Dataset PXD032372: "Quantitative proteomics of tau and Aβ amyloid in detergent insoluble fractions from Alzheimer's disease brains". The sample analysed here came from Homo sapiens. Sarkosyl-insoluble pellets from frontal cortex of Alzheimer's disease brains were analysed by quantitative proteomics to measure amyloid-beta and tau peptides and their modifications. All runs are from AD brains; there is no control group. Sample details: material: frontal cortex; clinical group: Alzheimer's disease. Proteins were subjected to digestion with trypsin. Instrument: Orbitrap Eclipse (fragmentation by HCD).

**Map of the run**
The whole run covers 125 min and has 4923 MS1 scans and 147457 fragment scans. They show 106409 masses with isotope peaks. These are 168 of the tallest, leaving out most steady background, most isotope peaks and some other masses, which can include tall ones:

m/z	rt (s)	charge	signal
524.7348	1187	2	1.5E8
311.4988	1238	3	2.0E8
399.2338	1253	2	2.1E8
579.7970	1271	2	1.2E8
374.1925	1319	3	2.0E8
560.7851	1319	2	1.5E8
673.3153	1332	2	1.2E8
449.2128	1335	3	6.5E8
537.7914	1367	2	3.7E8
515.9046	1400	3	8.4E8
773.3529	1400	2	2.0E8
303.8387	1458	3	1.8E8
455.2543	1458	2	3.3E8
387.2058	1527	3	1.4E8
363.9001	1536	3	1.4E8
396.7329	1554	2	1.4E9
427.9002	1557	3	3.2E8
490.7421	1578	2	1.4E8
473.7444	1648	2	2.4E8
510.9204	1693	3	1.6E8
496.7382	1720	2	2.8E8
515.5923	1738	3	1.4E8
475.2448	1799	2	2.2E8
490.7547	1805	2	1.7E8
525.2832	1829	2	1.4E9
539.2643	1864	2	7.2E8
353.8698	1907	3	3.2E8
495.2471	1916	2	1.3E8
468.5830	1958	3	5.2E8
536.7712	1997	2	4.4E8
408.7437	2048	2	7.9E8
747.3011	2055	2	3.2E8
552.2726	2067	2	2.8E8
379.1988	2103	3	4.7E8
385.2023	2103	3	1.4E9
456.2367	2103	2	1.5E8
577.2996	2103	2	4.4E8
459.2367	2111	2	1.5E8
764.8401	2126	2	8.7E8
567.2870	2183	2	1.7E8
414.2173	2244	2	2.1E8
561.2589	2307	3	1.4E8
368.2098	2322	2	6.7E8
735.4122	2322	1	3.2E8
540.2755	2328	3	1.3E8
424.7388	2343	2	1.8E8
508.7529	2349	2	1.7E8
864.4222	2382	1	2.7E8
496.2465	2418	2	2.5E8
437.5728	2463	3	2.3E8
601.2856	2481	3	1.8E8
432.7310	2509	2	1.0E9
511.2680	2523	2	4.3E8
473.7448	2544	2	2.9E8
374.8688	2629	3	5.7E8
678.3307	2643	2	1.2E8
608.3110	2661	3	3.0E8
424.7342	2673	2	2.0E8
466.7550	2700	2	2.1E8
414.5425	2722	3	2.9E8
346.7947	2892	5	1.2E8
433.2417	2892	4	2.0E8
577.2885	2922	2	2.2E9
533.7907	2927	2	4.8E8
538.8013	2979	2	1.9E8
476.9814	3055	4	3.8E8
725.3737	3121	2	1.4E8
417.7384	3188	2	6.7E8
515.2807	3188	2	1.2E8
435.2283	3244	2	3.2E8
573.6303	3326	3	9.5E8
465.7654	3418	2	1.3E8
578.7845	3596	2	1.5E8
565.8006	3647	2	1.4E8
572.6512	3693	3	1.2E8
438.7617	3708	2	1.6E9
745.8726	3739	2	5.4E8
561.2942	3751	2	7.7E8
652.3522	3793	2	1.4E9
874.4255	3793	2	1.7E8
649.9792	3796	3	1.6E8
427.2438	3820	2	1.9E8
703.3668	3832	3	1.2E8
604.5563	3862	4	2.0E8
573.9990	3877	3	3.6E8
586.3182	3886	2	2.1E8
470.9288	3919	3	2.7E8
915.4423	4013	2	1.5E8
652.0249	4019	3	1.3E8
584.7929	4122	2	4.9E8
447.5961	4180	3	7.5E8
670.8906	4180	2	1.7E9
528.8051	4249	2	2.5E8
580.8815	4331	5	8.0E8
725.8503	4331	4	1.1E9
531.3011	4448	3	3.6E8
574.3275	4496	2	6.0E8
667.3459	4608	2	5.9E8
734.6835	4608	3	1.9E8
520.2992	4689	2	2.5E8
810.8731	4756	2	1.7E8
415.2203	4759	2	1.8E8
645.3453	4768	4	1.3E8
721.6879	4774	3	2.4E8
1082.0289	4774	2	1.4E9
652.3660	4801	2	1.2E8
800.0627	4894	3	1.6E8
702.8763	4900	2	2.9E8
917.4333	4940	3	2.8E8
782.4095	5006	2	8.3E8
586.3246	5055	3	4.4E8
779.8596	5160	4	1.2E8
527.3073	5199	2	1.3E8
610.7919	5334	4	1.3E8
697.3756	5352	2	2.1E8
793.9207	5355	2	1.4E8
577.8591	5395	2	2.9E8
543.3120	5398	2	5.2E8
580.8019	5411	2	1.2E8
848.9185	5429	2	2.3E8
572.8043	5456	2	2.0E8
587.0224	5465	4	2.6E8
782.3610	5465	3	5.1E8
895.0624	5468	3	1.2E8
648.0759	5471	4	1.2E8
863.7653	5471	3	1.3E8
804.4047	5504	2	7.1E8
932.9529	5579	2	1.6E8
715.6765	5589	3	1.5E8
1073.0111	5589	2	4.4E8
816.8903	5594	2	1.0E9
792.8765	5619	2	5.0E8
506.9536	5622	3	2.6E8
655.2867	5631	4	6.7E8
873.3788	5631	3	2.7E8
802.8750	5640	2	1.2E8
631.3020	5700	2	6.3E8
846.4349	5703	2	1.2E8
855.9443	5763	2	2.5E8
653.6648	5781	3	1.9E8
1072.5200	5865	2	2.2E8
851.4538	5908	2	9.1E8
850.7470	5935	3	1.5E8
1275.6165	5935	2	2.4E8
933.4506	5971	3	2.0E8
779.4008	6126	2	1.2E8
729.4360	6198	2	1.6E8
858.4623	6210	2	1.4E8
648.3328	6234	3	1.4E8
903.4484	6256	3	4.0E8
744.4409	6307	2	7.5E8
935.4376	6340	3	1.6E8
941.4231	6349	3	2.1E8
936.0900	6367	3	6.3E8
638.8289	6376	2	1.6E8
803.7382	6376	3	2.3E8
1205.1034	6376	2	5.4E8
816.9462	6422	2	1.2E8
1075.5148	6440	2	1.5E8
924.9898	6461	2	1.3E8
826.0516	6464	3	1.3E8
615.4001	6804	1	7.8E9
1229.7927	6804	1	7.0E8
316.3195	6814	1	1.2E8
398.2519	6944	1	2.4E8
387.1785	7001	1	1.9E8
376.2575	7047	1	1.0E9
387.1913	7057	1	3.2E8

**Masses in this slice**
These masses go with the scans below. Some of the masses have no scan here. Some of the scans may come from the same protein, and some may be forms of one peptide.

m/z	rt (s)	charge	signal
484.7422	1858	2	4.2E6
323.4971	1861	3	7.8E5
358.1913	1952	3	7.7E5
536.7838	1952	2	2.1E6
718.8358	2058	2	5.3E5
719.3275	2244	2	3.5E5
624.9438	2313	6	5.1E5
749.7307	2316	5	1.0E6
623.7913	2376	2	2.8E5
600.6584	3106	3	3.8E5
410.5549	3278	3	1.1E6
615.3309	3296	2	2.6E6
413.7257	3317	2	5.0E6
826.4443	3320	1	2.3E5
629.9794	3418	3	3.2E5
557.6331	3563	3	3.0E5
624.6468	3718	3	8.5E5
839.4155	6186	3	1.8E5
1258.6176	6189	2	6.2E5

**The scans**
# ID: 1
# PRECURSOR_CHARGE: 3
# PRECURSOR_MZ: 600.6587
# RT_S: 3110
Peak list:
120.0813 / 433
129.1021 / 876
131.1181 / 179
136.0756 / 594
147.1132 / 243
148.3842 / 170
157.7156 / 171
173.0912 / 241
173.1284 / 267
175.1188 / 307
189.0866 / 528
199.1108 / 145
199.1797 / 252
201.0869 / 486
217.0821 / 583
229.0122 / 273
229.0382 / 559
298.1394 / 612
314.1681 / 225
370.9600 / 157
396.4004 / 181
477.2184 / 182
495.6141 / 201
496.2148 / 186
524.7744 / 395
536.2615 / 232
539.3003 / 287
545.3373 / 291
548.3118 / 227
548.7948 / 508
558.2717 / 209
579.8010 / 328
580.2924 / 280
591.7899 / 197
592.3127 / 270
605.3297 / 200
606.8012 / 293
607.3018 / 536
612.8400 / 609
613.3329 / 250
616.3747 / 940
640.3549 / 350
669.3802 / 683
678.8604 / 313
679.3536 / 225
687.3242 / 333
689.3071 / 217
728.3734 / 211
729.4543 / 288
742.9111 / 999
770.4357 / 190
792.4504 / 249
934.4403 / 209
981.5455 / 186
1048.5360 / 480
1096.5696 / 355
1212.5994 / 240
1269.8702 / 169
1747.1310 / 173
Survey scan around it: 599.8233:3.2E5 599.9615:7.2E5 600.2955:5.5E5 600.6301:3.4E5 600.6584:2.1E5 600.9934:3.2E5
Peak labels: y1 147.1132 | y4 545.3373 | y5 616.3747 | y6 729.4543 | y8 981.5455 | y9 1096.5696 | y9^2 548.7948 | y10^2 612.8400 | y11^2 669.3802 | y12^2 742.9111 | y12^3 495.6141 | y13^2 792.4504 | b2 217.0821 | b8 934.4403 | b9^2 536.2615 | y1-H2O 129.1021 | b3-H2O 298.1394 | a2 189.0866 | int. AIE 314.1681 | int. KDN[Deamidated]H 496.2148 | Imm-F 120.0813
Candidates, best first:
#1 DTVFLKDN[Deamidated]HLAIERK 98%
From: Band 4.1-like protein 1 (EPB41L1, Q9H4G0)

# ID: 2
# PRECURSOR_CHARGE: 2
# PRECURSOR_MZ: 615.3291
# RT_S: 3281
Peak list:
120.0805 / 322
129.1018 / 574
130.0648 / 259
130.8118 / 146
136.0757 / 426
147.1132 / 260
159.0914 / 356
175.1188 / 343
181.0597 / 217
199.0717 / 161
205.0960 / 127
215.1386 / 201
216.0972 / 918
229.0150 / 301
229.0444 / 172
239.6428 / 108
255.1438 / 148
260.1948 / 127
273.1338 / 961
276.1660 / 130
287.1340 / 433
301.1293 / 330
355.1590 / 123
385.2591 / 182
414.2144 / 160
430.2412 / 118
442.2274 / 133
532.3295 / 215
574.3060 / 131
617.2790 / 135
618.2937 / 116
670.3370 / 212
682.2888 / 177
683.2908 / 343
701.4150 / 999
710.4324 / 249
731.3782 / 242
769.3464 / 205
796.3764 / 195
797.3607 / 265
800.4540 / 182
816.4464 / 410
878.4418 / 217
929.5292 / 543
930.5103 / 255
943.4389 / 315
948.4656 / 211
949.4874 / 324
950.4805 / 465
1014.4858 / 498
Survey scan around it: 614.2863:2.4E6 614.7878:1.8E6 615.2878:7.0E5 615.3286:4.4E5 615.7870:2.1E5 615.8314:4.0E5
Peak labels: y1 147.1132 | y2 260.1948 | y6 701.4150 | y7 816.4464 | y8 929.5292 | b2 301.1293 | b3 414.2144 | y1-H2O 129.1018 | a2 273.1338 | int. PSKE 442.2274 | Imm-W 159.0914
Candidates, best first:
#1 NWLDPSKEIK 99%
From: Band 4.1-like protein 1 (EPB41L1, Q9H4G0)

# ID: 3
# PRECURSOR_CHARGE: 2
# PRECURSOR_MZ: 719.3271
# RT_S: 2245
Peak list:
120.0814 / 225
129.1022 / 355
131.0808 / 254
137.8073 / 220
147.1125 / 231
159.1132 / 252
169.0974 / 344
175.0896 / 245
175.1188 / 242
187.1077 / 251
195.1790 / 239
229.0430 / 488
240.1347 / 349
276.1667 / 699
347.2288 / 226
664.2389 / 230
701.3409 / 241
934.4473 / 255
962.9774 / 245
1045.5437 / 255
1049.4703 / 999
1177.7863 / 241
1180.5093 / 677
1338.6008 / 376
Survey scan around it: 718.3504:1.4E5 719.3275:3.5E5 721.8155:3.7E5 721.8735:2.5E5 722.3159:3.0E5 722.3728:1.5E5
Peak labels: y1 147.1125 | y3 347.2288 | y8 934.4473 | y9 1049.4703 | y10 1180.5093 | b2 187.1077 | y1-H2O 129.1022 | y6-H2O 701.3409 | b2-H2O 169.0974 | b3-H2O 240.1347 | a2 159.1132
Candidates, best first:
#1 VSAMDNTQEN[Deamidated]SLK 55%
#2 VSAMDN[Deamidated]TQENSLK 35%
#3 VSAMDNTQ[Deamidated]ENSLK 5%
From: a variant or close relative of Band 4.1-like protein 1 (EPB41L1, Q9H4G0)

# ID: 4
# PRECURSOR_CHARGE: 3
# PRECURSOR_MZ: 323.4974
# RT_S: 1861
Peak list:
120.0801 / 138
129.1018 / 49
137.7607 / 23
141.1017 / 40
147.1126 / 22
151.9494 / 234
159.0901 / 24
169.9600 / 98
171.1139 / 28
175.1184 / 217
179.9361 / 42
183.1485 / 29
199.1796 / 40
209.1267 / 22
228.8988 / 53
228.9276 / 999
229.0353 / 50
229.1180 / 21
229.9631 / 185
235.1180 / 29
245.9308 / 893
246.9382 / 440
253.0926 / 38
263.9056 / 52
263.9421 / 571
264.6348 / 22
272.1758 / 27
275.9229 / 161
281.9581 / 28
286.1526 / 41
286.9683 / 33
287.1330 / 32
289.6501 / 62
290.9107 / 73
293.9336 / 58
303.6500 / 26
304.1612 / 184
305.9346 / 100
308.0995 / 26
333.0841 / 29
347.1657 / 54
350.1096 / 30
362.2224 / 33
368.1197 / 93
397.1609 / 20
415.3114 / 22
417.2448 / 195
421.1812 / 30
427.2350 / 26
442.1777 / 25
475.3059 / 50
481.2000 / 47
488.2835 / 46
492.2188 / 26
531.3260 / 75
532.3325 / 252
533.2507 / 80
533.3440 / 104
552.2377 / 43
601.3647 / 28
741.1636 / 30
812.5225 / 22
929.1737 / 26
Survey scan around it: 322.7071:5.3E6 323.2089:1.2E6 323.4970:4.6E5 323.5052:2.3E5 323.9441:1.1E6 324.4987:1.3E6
Peak labels: y1 175.1184 | y2 304.1612 | y3 417.2448 | y3^2 209.1267 | y4 488.2835 | y5 601.3647 | y7^2 427.2350 | b3 368.1197 | b4 481.2000 | b5 552.2377 | y2-H2O 286.1526 | y2-NH3 287.1330 | b3-H2O 350.1096
Candidates, best first:
#1 DN[Deamidated]HLAIER 98%
From: Band 4.1-like protein 1 (EPB41L1, Q9H4G0)

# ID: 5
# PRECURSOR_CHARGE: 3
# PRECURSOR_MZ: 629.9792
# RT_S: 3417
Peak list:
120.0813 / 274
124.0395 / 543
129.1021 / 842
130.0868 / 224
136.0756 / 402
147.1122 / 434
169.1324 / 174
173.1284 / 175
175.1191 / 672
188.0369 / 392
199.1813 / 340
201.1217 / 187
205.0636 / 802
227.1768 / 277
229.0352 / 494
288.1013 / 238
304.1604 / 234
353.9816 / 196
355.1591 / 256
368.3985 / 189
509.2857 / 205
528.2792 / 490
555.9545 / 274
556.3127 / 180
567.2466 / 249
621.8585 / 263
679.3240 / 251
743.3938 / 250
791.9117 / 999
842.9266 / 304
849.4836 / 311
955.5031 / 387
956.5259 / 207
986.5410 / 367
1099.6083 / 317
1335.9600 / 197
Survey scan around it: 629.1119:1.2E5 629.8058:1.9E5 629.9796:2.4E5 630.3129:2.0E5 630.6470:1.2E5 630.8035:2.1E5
Peak labels: y1 147.1122 | y7 849.4836 | y8 986.5410 | y13^2 743.3938 | y14^2 791.9117 | y14^3 528.2792 | b2 205.0636 | y1-H2O 129.1021 | y1-NH3 130.0868 | b3-H2O 288.1013 | int. PGEA 355.1591 | Imm-F 120.0813
Candidates, best first:
#1 GM[Oxidation]TPGEAEIHFLENAKK 90%
From: Band 4.1-like protein 1 (EPB41L1, Q9H4G0)

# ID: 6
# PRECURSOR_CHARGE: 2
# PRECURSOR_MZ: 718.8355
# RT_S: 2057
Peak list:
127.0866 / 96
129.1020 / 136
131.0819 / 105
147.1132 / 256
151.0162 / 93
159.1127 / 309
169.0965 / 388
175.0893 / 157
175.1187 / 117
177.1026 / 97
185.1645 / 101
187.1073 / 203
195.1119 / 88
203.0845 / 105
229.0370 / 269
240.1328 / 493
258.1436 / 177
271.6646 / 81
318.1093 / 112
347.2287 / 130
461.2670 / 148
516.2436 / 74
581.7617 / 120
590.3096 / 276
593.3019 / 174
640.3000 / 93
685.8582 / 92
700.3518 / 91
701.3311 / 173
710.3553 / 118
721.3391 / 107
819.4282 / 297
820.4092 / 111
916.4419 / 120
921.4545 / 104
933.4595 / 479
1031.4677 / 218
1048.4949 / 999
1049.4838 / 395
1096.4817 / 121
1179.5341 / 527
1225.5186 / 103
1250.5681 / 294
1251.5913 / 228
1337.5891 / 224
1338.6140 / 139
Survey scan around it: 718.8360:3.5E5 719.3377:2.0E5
Peak labels: y1 147.1132 | y3 347.2287 | y4 461.2670 | y5 590.3096 | y7 819.4282 | y8 933.4595 | y9 1048.4949 | y10 1179.5341 | y11 1250.5681 | y12 1337.5891 | b2 187.1073 | b3 258.1436 | y1-H2O 129.1020 | y6-H2O 700.3518 | y8-NH3 916.4419 | y9-NH3 1031.4677 | y9-NH3^2 516.2436 | y10-NH3^2 581.7617 | b2-H2O 169.0965 | b3-H2O 240.1328 | a2 159.1127 | int. AM-CO 175.0893 | int. AM 203.0845 | int. AMD 318.1093
Candidates, best first:
#1 VSAMDNTQENSLK 99%
From: a variant or close relative of Band 4.1-like protein 1 (EPB41L1, Q9H4G0)

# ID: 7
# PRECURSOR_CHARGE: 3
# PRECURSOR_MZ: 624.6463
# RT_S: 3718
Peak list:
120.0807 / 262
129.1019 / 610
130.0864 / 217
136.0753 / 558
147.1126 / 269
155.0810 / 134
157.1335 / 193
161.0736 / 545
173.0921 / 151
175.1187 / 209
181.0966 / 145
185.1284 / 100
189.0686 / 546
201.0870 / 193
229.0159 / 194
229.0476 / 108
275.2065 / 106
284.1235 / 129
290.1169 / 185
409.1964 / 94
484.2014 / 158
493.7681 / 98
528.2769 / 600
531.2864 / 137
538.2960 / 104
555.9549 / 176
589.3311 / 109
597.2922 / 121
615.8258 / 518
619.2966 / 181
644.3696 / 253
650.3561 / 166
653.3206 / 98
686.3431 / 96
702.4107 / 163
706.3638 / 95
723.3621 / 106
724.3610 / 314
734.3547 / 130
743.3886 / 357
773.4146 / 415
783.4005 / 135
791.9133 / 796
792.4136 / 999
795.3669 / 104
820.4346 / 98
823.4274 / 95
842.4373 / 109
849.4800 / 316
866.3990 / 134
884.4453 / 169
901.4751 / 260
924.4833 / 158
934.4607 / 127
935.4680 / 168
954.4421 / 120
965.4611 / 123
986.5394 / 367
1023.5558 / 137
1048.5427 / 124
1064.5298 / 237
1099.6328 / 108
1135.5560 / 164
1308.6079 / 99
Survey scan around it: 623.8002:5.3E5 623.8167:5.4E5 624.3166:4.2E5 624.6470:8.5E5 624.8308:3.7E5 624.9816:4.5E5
Compared with scan 5, this peptide measures about 16.00 Da lighter. Recurring here: scan 5's y1, y7, y8, y13^2, y14^2 and y14^3. Moved by the same mass: scan 5's b2 to 189.0686.
Peak labels: y1 147.1126 | y2 275.2065 | y5 589.3311 | y6 702.4107 | y7 849.4800 | y8 986.5394 | y8^2 493.7681 | y9 1099.6328 | y11^2 650.3561 | y13^2 743.3886 | y14^2 791.9133 | y14^3 528.2769 | y15^2 842.4373 | b2 189.0686 | b3 290.1169 | y1-H2O 129.1019 | y1-NH3 130.0864 | y12-NH3^2 706.3638 | y14-NH3^2 783.4005 | a2 161.0736 | int. PGE 284.1235 | int. PGEAE 484.2014 | Imm-F 120.0807 | y14^2 isotope 792.4136
Candidates, best first:
#1 GMTPGEAEIHFLENAKK 99%
From: Band 4.1-like protein 1 (EPB41L1, Q9H4G0)
Likely also present: LAYQELQIDR, 2+, precursor 624.83. Ions: y1 175.1187 | b2 185.1284 | y4 531.2864 | y5 644.3696 | y6 773.4146 | y7 901.4751 | y8 1064.5298

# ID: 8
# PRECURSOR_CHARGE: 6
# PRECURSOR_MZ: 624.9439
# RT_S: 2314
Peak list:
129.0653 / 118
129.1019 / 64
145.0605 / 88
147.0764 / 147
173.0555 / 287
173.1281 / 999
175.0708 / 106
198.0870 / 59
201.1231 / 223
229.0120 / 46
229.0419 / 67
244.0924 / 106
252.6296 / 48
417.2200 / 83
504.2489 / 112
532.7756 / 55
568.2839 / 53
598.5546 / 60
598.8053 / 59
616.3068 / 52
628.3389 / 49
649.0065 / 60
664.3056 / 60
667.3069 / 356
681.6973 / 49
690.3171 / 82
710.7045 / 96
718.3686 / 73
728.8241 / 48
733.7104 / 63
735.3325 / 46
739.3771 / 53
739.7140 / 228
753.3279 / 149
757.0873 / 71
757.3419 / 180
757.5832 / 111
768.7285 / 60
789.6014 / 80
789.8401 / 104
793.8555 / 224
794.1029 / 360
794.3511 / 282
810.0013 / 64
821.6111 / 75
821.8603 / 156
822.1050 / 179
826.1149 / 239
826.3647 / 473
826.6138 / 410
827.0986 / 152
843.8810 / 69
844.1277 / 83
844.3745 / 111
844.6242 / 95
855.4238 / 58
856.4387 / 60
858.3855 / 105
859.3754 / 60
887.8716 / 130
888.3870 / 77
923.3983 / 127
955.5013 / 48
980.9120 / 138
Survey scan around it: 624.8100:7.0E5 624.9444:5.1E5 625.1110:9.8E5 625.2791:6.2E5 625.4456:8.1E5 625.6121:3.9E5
Peak labels: y4 417.2200 | y5 504.2489 | y5^2 252.6296 | y7 690.3171 | y12^2 667.3069 | y14^2 753.3279 | y16^2 859.3754 | y17^2 887.8716 | y18^2 923.3983 | y19^2 980.9120 | y23^3 810.0013 | b2 201.1231 | a2 173.1281 | int. DGA 244.0924
Candidates, best first:
#1 SLDGAEFSRPASVSENHDAGPDGDKRDEDGESGGQR 90%
From: Band 4.1-like protein 1 (EPB41L1, Q9H4G0)

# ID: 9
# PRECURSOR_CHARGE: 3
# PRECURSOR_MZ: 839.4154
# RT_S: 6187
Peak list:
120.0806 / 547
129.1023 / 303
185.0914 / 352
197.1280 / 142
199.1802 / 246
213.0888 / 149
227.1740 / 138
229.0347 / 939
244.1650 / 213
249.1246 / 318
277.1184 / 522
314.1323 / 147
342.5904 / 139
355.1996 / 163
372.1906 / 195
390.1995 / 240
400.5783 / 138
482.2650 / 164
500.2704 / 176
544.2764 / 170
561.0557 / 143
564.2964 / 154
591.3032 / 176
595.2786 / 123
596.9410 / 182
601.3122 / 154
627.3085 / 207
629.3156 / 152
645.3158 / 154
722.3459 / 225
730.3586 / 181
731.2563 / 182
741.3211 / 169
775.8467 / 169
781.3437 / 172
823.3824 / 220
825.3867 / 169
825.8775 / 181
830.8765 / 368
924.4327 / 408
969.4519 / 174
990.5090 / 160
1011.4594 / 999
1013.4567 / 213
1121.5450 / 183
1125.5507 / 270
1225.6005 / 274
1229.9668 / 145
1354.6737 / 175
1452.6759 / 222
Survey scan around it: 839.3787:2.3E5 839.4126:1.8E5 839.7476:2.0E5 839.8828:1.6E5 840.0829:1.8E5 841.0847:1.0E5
Peak labels: y5 591.3032 | y6 722.3459 | y7 823.3824 | y8 924.4327 | y9 1011.4594 | y11 1225.6005 | b2 277.1184 | b3 390.1995 | y1-H2O 129.1023 | y18-NH3^2 969.4519 | b3-H2O 372.1906 | b5-H2O 544.2764 | b6-H2O 645.3158 | a2 249.1246 | int. PSITT 500.2704 | int. PSITTE 629.3156 | Imm-F 120.0806
Candidates, best first:
#1 EFIATTPSITTETISTTMEN[Deamidated]SLK 85%
From: Band 4.1-like protein 1 (EPB41L1, Q9H4G0)

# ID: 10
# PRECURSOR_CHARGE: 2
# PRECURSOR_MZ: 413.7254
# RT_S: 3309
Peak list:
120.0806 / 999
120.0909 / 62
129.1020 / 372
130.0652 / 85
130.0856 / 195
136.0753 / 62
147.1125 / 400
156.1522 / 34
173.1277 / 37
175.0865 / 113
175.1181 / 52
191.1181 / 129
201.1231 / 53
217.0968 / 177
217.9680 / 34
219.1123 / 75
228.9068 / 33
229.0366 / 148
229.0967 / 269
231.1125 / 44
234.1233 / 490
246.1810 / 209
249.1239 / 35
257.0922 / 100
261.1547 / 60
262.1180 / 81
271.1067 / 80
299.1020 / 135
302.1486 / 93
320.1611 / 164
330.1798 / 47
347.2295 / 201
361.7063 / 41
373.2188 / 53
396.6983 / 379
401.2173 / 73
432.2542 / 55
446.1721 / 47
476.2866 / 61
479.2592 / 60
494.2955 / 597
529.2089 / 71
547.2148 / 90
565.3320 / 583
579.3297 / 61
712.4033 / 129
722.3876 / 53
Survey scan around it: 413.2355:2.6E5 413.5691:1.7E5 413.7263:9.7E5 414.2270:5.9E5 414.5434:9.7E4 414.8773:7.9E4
Peak labels: y1 147.1125 | y2 246.1810 | y3 347.2295 | y4 494.2955 | y5 565.3320 | y6 712.4033 | b2 262.1180 | y1-H2O 129.1020 | y1-NH3 130.0856 | y4-H2O 476.2866 | a2 234.1233 | int. TV-CO 173.1277 | int. FA-CO 191.1181 | int. TV 201.1231 | int. FA 219.1123 | int. FT-H2O 231.1125 | int. FT 249.1239 | int. AFT-H2O 302.1486 | int. AFT 320.1611 | Imm-F 120.0806
Candidates, best first:
#1 NFAFTVK 99%
From: Band 4.1-like protein 1 (EPB41L1, Q9H4G0)

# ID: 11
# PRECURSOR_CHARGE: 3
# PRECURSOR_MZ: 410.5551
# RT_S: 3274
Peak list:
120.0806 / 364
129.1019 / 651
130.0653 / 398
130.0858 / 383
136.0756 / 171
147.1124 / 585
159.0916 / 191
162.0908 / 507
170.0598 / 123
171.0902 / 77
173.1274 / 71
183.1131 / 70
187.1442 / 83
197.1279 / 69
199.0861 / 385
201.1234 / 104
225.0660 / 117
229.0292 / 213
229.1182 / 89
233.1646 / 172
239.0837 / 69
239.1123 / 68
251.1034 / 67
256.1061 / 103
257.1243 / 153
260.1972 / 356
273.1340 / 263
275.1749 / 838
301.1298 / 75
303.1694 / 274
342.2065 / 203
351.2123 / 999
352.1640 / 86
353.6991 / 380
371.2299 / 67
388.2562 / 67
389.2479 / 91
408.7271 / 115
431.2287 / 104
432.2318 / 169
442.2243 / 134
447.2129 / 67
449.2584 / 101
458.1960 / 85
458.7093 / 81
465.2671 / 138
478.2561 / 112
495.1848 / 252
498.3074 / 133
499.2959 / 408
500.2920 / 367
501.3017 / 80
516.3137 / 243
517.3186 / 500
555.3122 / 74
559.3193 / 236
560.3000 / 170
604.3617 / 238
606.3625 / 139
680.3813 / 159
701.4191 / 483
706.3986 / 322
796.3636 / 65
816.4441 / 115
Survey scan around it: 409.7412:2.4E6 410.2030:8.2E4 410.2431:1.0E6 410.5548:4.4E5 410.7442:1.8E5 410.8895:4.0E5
Same neutral mass as scan 2, at another charge and at about the same time. Recurring here: scan 2's b2, y1, y2, y6 and y7.
Peak labels: y1 147.1124 | y2 260.1972 | y5 604.3617 | y6 701.4191 | y6^2 351.2123 | y7 816.4441 | y7^2 408.7271 | y8^2 465.2671 | b2 301.1298 | y1-H2O 129.1019 | y1-NH3 130.0858 | y3-H2O 371.2299 | y6-H2O^2 342.2065 | a2 273.1340 | int. PSKEI 555.3122 | Imm-W 159.0916
Candidates, best first:
#1 NWLDPSKEIK 99%
From: Band 4.1-like protein 1 (EPB41L1, Q9H4G0)

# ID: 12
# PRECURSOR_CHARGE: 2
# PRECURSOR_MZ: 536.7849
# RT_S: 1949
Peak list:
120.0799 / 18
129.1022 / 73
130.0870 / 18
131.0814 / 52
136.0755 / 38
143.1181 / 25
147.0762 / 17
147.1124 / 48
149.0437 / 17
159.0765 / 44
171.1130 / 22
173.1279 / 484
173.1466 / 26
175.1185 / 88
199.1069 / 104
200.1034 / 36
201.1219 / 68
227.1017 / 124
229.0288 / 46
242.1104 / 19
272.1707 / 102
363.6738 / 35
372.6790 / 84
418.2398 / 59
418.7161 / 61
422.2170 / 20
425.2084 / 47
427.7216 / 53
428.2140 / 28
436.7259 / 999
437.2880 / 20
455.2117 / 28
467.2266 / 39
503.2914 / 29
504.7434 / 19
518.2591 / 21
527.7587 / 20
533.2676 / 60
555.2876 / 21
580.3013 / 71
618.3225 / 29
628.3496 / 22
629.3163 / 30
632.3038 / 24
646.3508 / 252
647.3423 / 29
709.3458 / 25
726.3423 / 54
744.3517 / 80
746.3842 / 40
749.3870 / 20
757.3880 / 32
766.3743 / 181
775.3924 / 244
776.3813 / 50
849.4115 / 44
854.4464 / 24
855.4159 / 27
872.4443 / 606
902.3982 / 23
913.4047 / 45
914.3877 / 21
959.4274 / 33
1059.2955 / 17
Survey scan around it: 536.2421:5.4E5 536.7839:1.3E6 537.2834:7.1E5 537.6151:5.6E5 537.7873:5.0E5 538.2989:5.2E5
Peak labels: y1 147.1124 | y3 418.2398 | y4 533.2676 | y5 646.3508 | y6 775.3924 | y7 872.4443 | y7^2 436.7259 | b2 201.1219 | y1-H2O 129.1022 | y1-NH3 130.0870 | y6-H2O 757.3880 | y7-NH3 855.4159 | y7-H2O^2 427.7216 | y7-NH3^2 428.2140 | a2 173.1279 | int. PE-CO 199.1069 | int. PE 227.1017 | int. PELD 455.2117 | int. PELDRD 726.3423
Candidates, best first:
#1 SLPELDRDK 99%
From: Band 4.1-like protein 1 (EPB41L1, Q9H4G0)
Likely also present: SAM[Oxidation]GELYER, 2+, precursor 536.24. Ions: b2 159.0765 | y1 175.1185 | y3 467.2266 | y5 709.3458 | y6 766.3743 | y7 913.4047

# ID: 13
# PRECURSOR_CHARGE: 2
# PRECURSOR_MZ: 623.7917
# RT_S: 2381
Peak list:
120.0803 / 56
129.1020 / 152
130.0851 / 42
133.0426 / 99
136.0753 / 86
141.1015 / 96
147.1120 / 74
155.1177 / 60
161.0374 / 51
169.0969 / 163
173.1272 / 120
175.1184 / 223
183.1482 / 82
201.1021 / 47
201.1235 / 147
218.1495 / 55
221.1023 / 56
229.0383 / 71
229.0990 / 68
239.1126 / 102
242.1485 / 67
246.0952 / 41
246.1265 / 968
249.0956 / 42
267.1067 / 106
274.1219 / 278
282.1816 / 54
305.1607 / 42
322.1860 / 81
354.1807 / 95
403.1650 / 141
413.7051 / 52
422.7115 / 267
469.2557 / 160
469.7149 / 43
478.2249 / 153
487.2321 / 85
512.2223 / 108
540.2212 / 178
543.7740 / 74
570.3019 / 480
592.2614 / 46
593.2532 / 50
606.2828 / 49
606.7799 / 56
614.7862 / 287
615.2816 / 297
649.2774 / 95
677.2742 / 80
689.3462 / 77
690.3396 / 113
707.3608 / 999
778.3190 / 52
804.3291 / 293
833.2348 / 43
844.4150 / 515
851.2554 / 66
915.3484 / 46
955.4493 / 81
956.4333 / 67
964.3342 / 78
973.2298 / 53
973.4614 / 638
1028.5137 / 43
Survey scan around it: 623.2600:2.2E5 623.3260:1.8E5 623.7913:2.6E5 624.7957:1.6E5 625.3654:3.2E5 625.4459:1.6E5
Peak labels: y1 175.1184 | y2 322.1860 | y3 469.2557 | y4 570.3019 | y5 707.3608 | y5^2 354.1807 | y6 844.4150 | y6^2 422.7115 | y7 973.4614 | y7^2 487.2321 | y8^2 543.7740 | b2 274.1219 | b3 403.1650 | b4 540.2212 | b5 677.2742 | b6 778.3190 | y2-NH3 305.1607 | y5-H2O 689.3462 | y5-NH3 690.3396 | y6-H2O^2 413.7051 | y7-H2O 955.4493 | y7-NH3 956.4333 | y7-H2O^2 478.2249 | a1 133.0426 | a2 246.1265 | parent-H2O^2 614.7862 | parent-NH3^2 615.2816 | int. HT-H2O 221.1023 | int. HT 239.1126 | int. EH-H2O 249.0956 | int. EH 267.1067 | Imm-F 120.0803
Candidates, best first:
#1 C[Carbamidomethyl]IEHHTFFR 99%
From: Band 4.1-like protein 1 (EPB41L1, Q9H4G0)

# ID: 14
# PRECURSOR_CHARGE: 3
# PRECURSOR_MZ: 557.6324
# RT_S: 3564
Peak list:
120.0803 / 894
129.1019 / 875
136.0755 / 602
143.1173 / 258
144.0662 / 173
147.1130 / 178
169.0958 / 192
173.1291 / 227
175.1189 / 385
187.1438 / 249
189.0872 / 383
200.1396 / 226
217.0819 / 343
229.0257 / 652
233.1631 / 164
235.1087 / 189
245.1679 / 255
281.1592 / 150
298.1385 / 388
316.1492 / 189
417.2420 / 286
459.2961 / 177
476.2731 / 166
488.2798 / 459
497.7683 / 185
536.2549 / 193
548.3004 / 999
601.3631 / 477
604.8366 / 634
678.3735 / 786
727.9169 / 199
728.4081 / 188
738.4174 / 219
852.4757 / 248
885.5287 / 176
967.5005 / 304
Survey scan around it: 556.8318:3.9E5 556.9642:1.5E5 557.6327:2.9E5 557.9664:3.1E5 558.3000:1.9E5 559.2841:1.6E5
Relative to scan 1, this peptide measures about 129.08 Da lighter. The peaks in common include that scan's b2. Moved by the same mass, divided by the ion's charge: scan 1's y8 to 852.4757 (y7 here), y9 to 967.5005 (y8 here), y10^2 to 548.3004 (y9^2 here), y11^2 to 604.8366 (y10^2 here), y12^2 to 678.3735 (y11^2 here).
Peak labels: y1 175.1189 | y3 417.2420 | y4 488.2798 | y5 601.3631 | y6 738.4174 | y7 852.4757 | y8 967.5005 | y9^2 548.3004 | y10^2 604.8366 | y11^2 678.3735 | y12^2 727.9169 | b2 217.0819 | b3 316.1492 | b3-H2O 298.1385 | a2 189.0872 | Imm-F 120.0803
Candidates, best first:
#1 DTVFLKDNHLAIER 99%
From: Band 4.1-like protein 1 (EPB41L1, Q9H4G0)

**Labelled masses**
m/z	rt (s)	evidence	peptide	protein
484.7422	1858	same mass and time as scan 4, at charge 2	DN[Deamidated]HLAIER	EPB41L1
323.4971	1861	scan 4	DN[Deamidated]HLAIER	EPB41L1
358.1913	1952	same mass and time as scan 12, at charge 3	SLPELDRDK	EPB41L1
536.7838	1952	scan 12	SLPELDRDK	EPB41L1
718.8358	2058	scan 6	VSAMDNTQENSLK	a variant or close relative of EPB41L1
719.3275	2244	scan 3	VSAMDNTQEN[Deamidated]SLK (site uncertain)	a variant or close relative of EPB41L1
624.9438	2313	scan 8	SLDGAEFSRPASVSENHDAGPDGDKRDEDGESGGQR	EPB41L1
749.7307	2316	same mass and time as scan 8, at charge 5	SLDGAEFSRPASVSENHDAGPDGDKRDEDGESGGQR	EPB41L1
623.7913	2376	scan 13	C[Carbamidomethyl]IEHHTFFR	EPB41L1
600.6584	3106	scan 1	DTVFLKDN[Deamidated]HLAIERK	EPB41L1
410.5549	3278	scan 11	NWLDPSKEIK	EPB41L1
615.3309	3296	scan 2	NWLDPSKEIK	EPB41L1
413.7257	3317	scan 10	NFAFTVK	EPB41L1
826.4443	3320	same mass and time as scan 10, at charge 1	NFAFTVK	EPB41L1
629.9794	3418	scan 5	GM[Oxidation]TPGEAEIHFLENAKK	EPB41L1
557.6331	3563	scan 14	DTVFLKDNHLAIER	EPB41L1
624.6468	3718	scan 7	GMTPGEAEIHFLENAKK	EPB41L1
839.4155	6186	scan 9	EFIATTPSITTETISTTMEN[Deamidated]SLK	EPB41L1
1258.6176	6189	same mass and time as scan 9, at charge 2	EFIATTPSITTETISTTMEN[Deamidated]SLK	EPB41L1

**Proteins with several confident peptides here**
- Scans 1, 2, 3, 4, 5, 6, 7, 8, 9, 10, 11, 12, 13 and 14: 11 peptides of Band 4.1-like protein 1 (EPB41L1, Q9H4G0) or of its close relatives.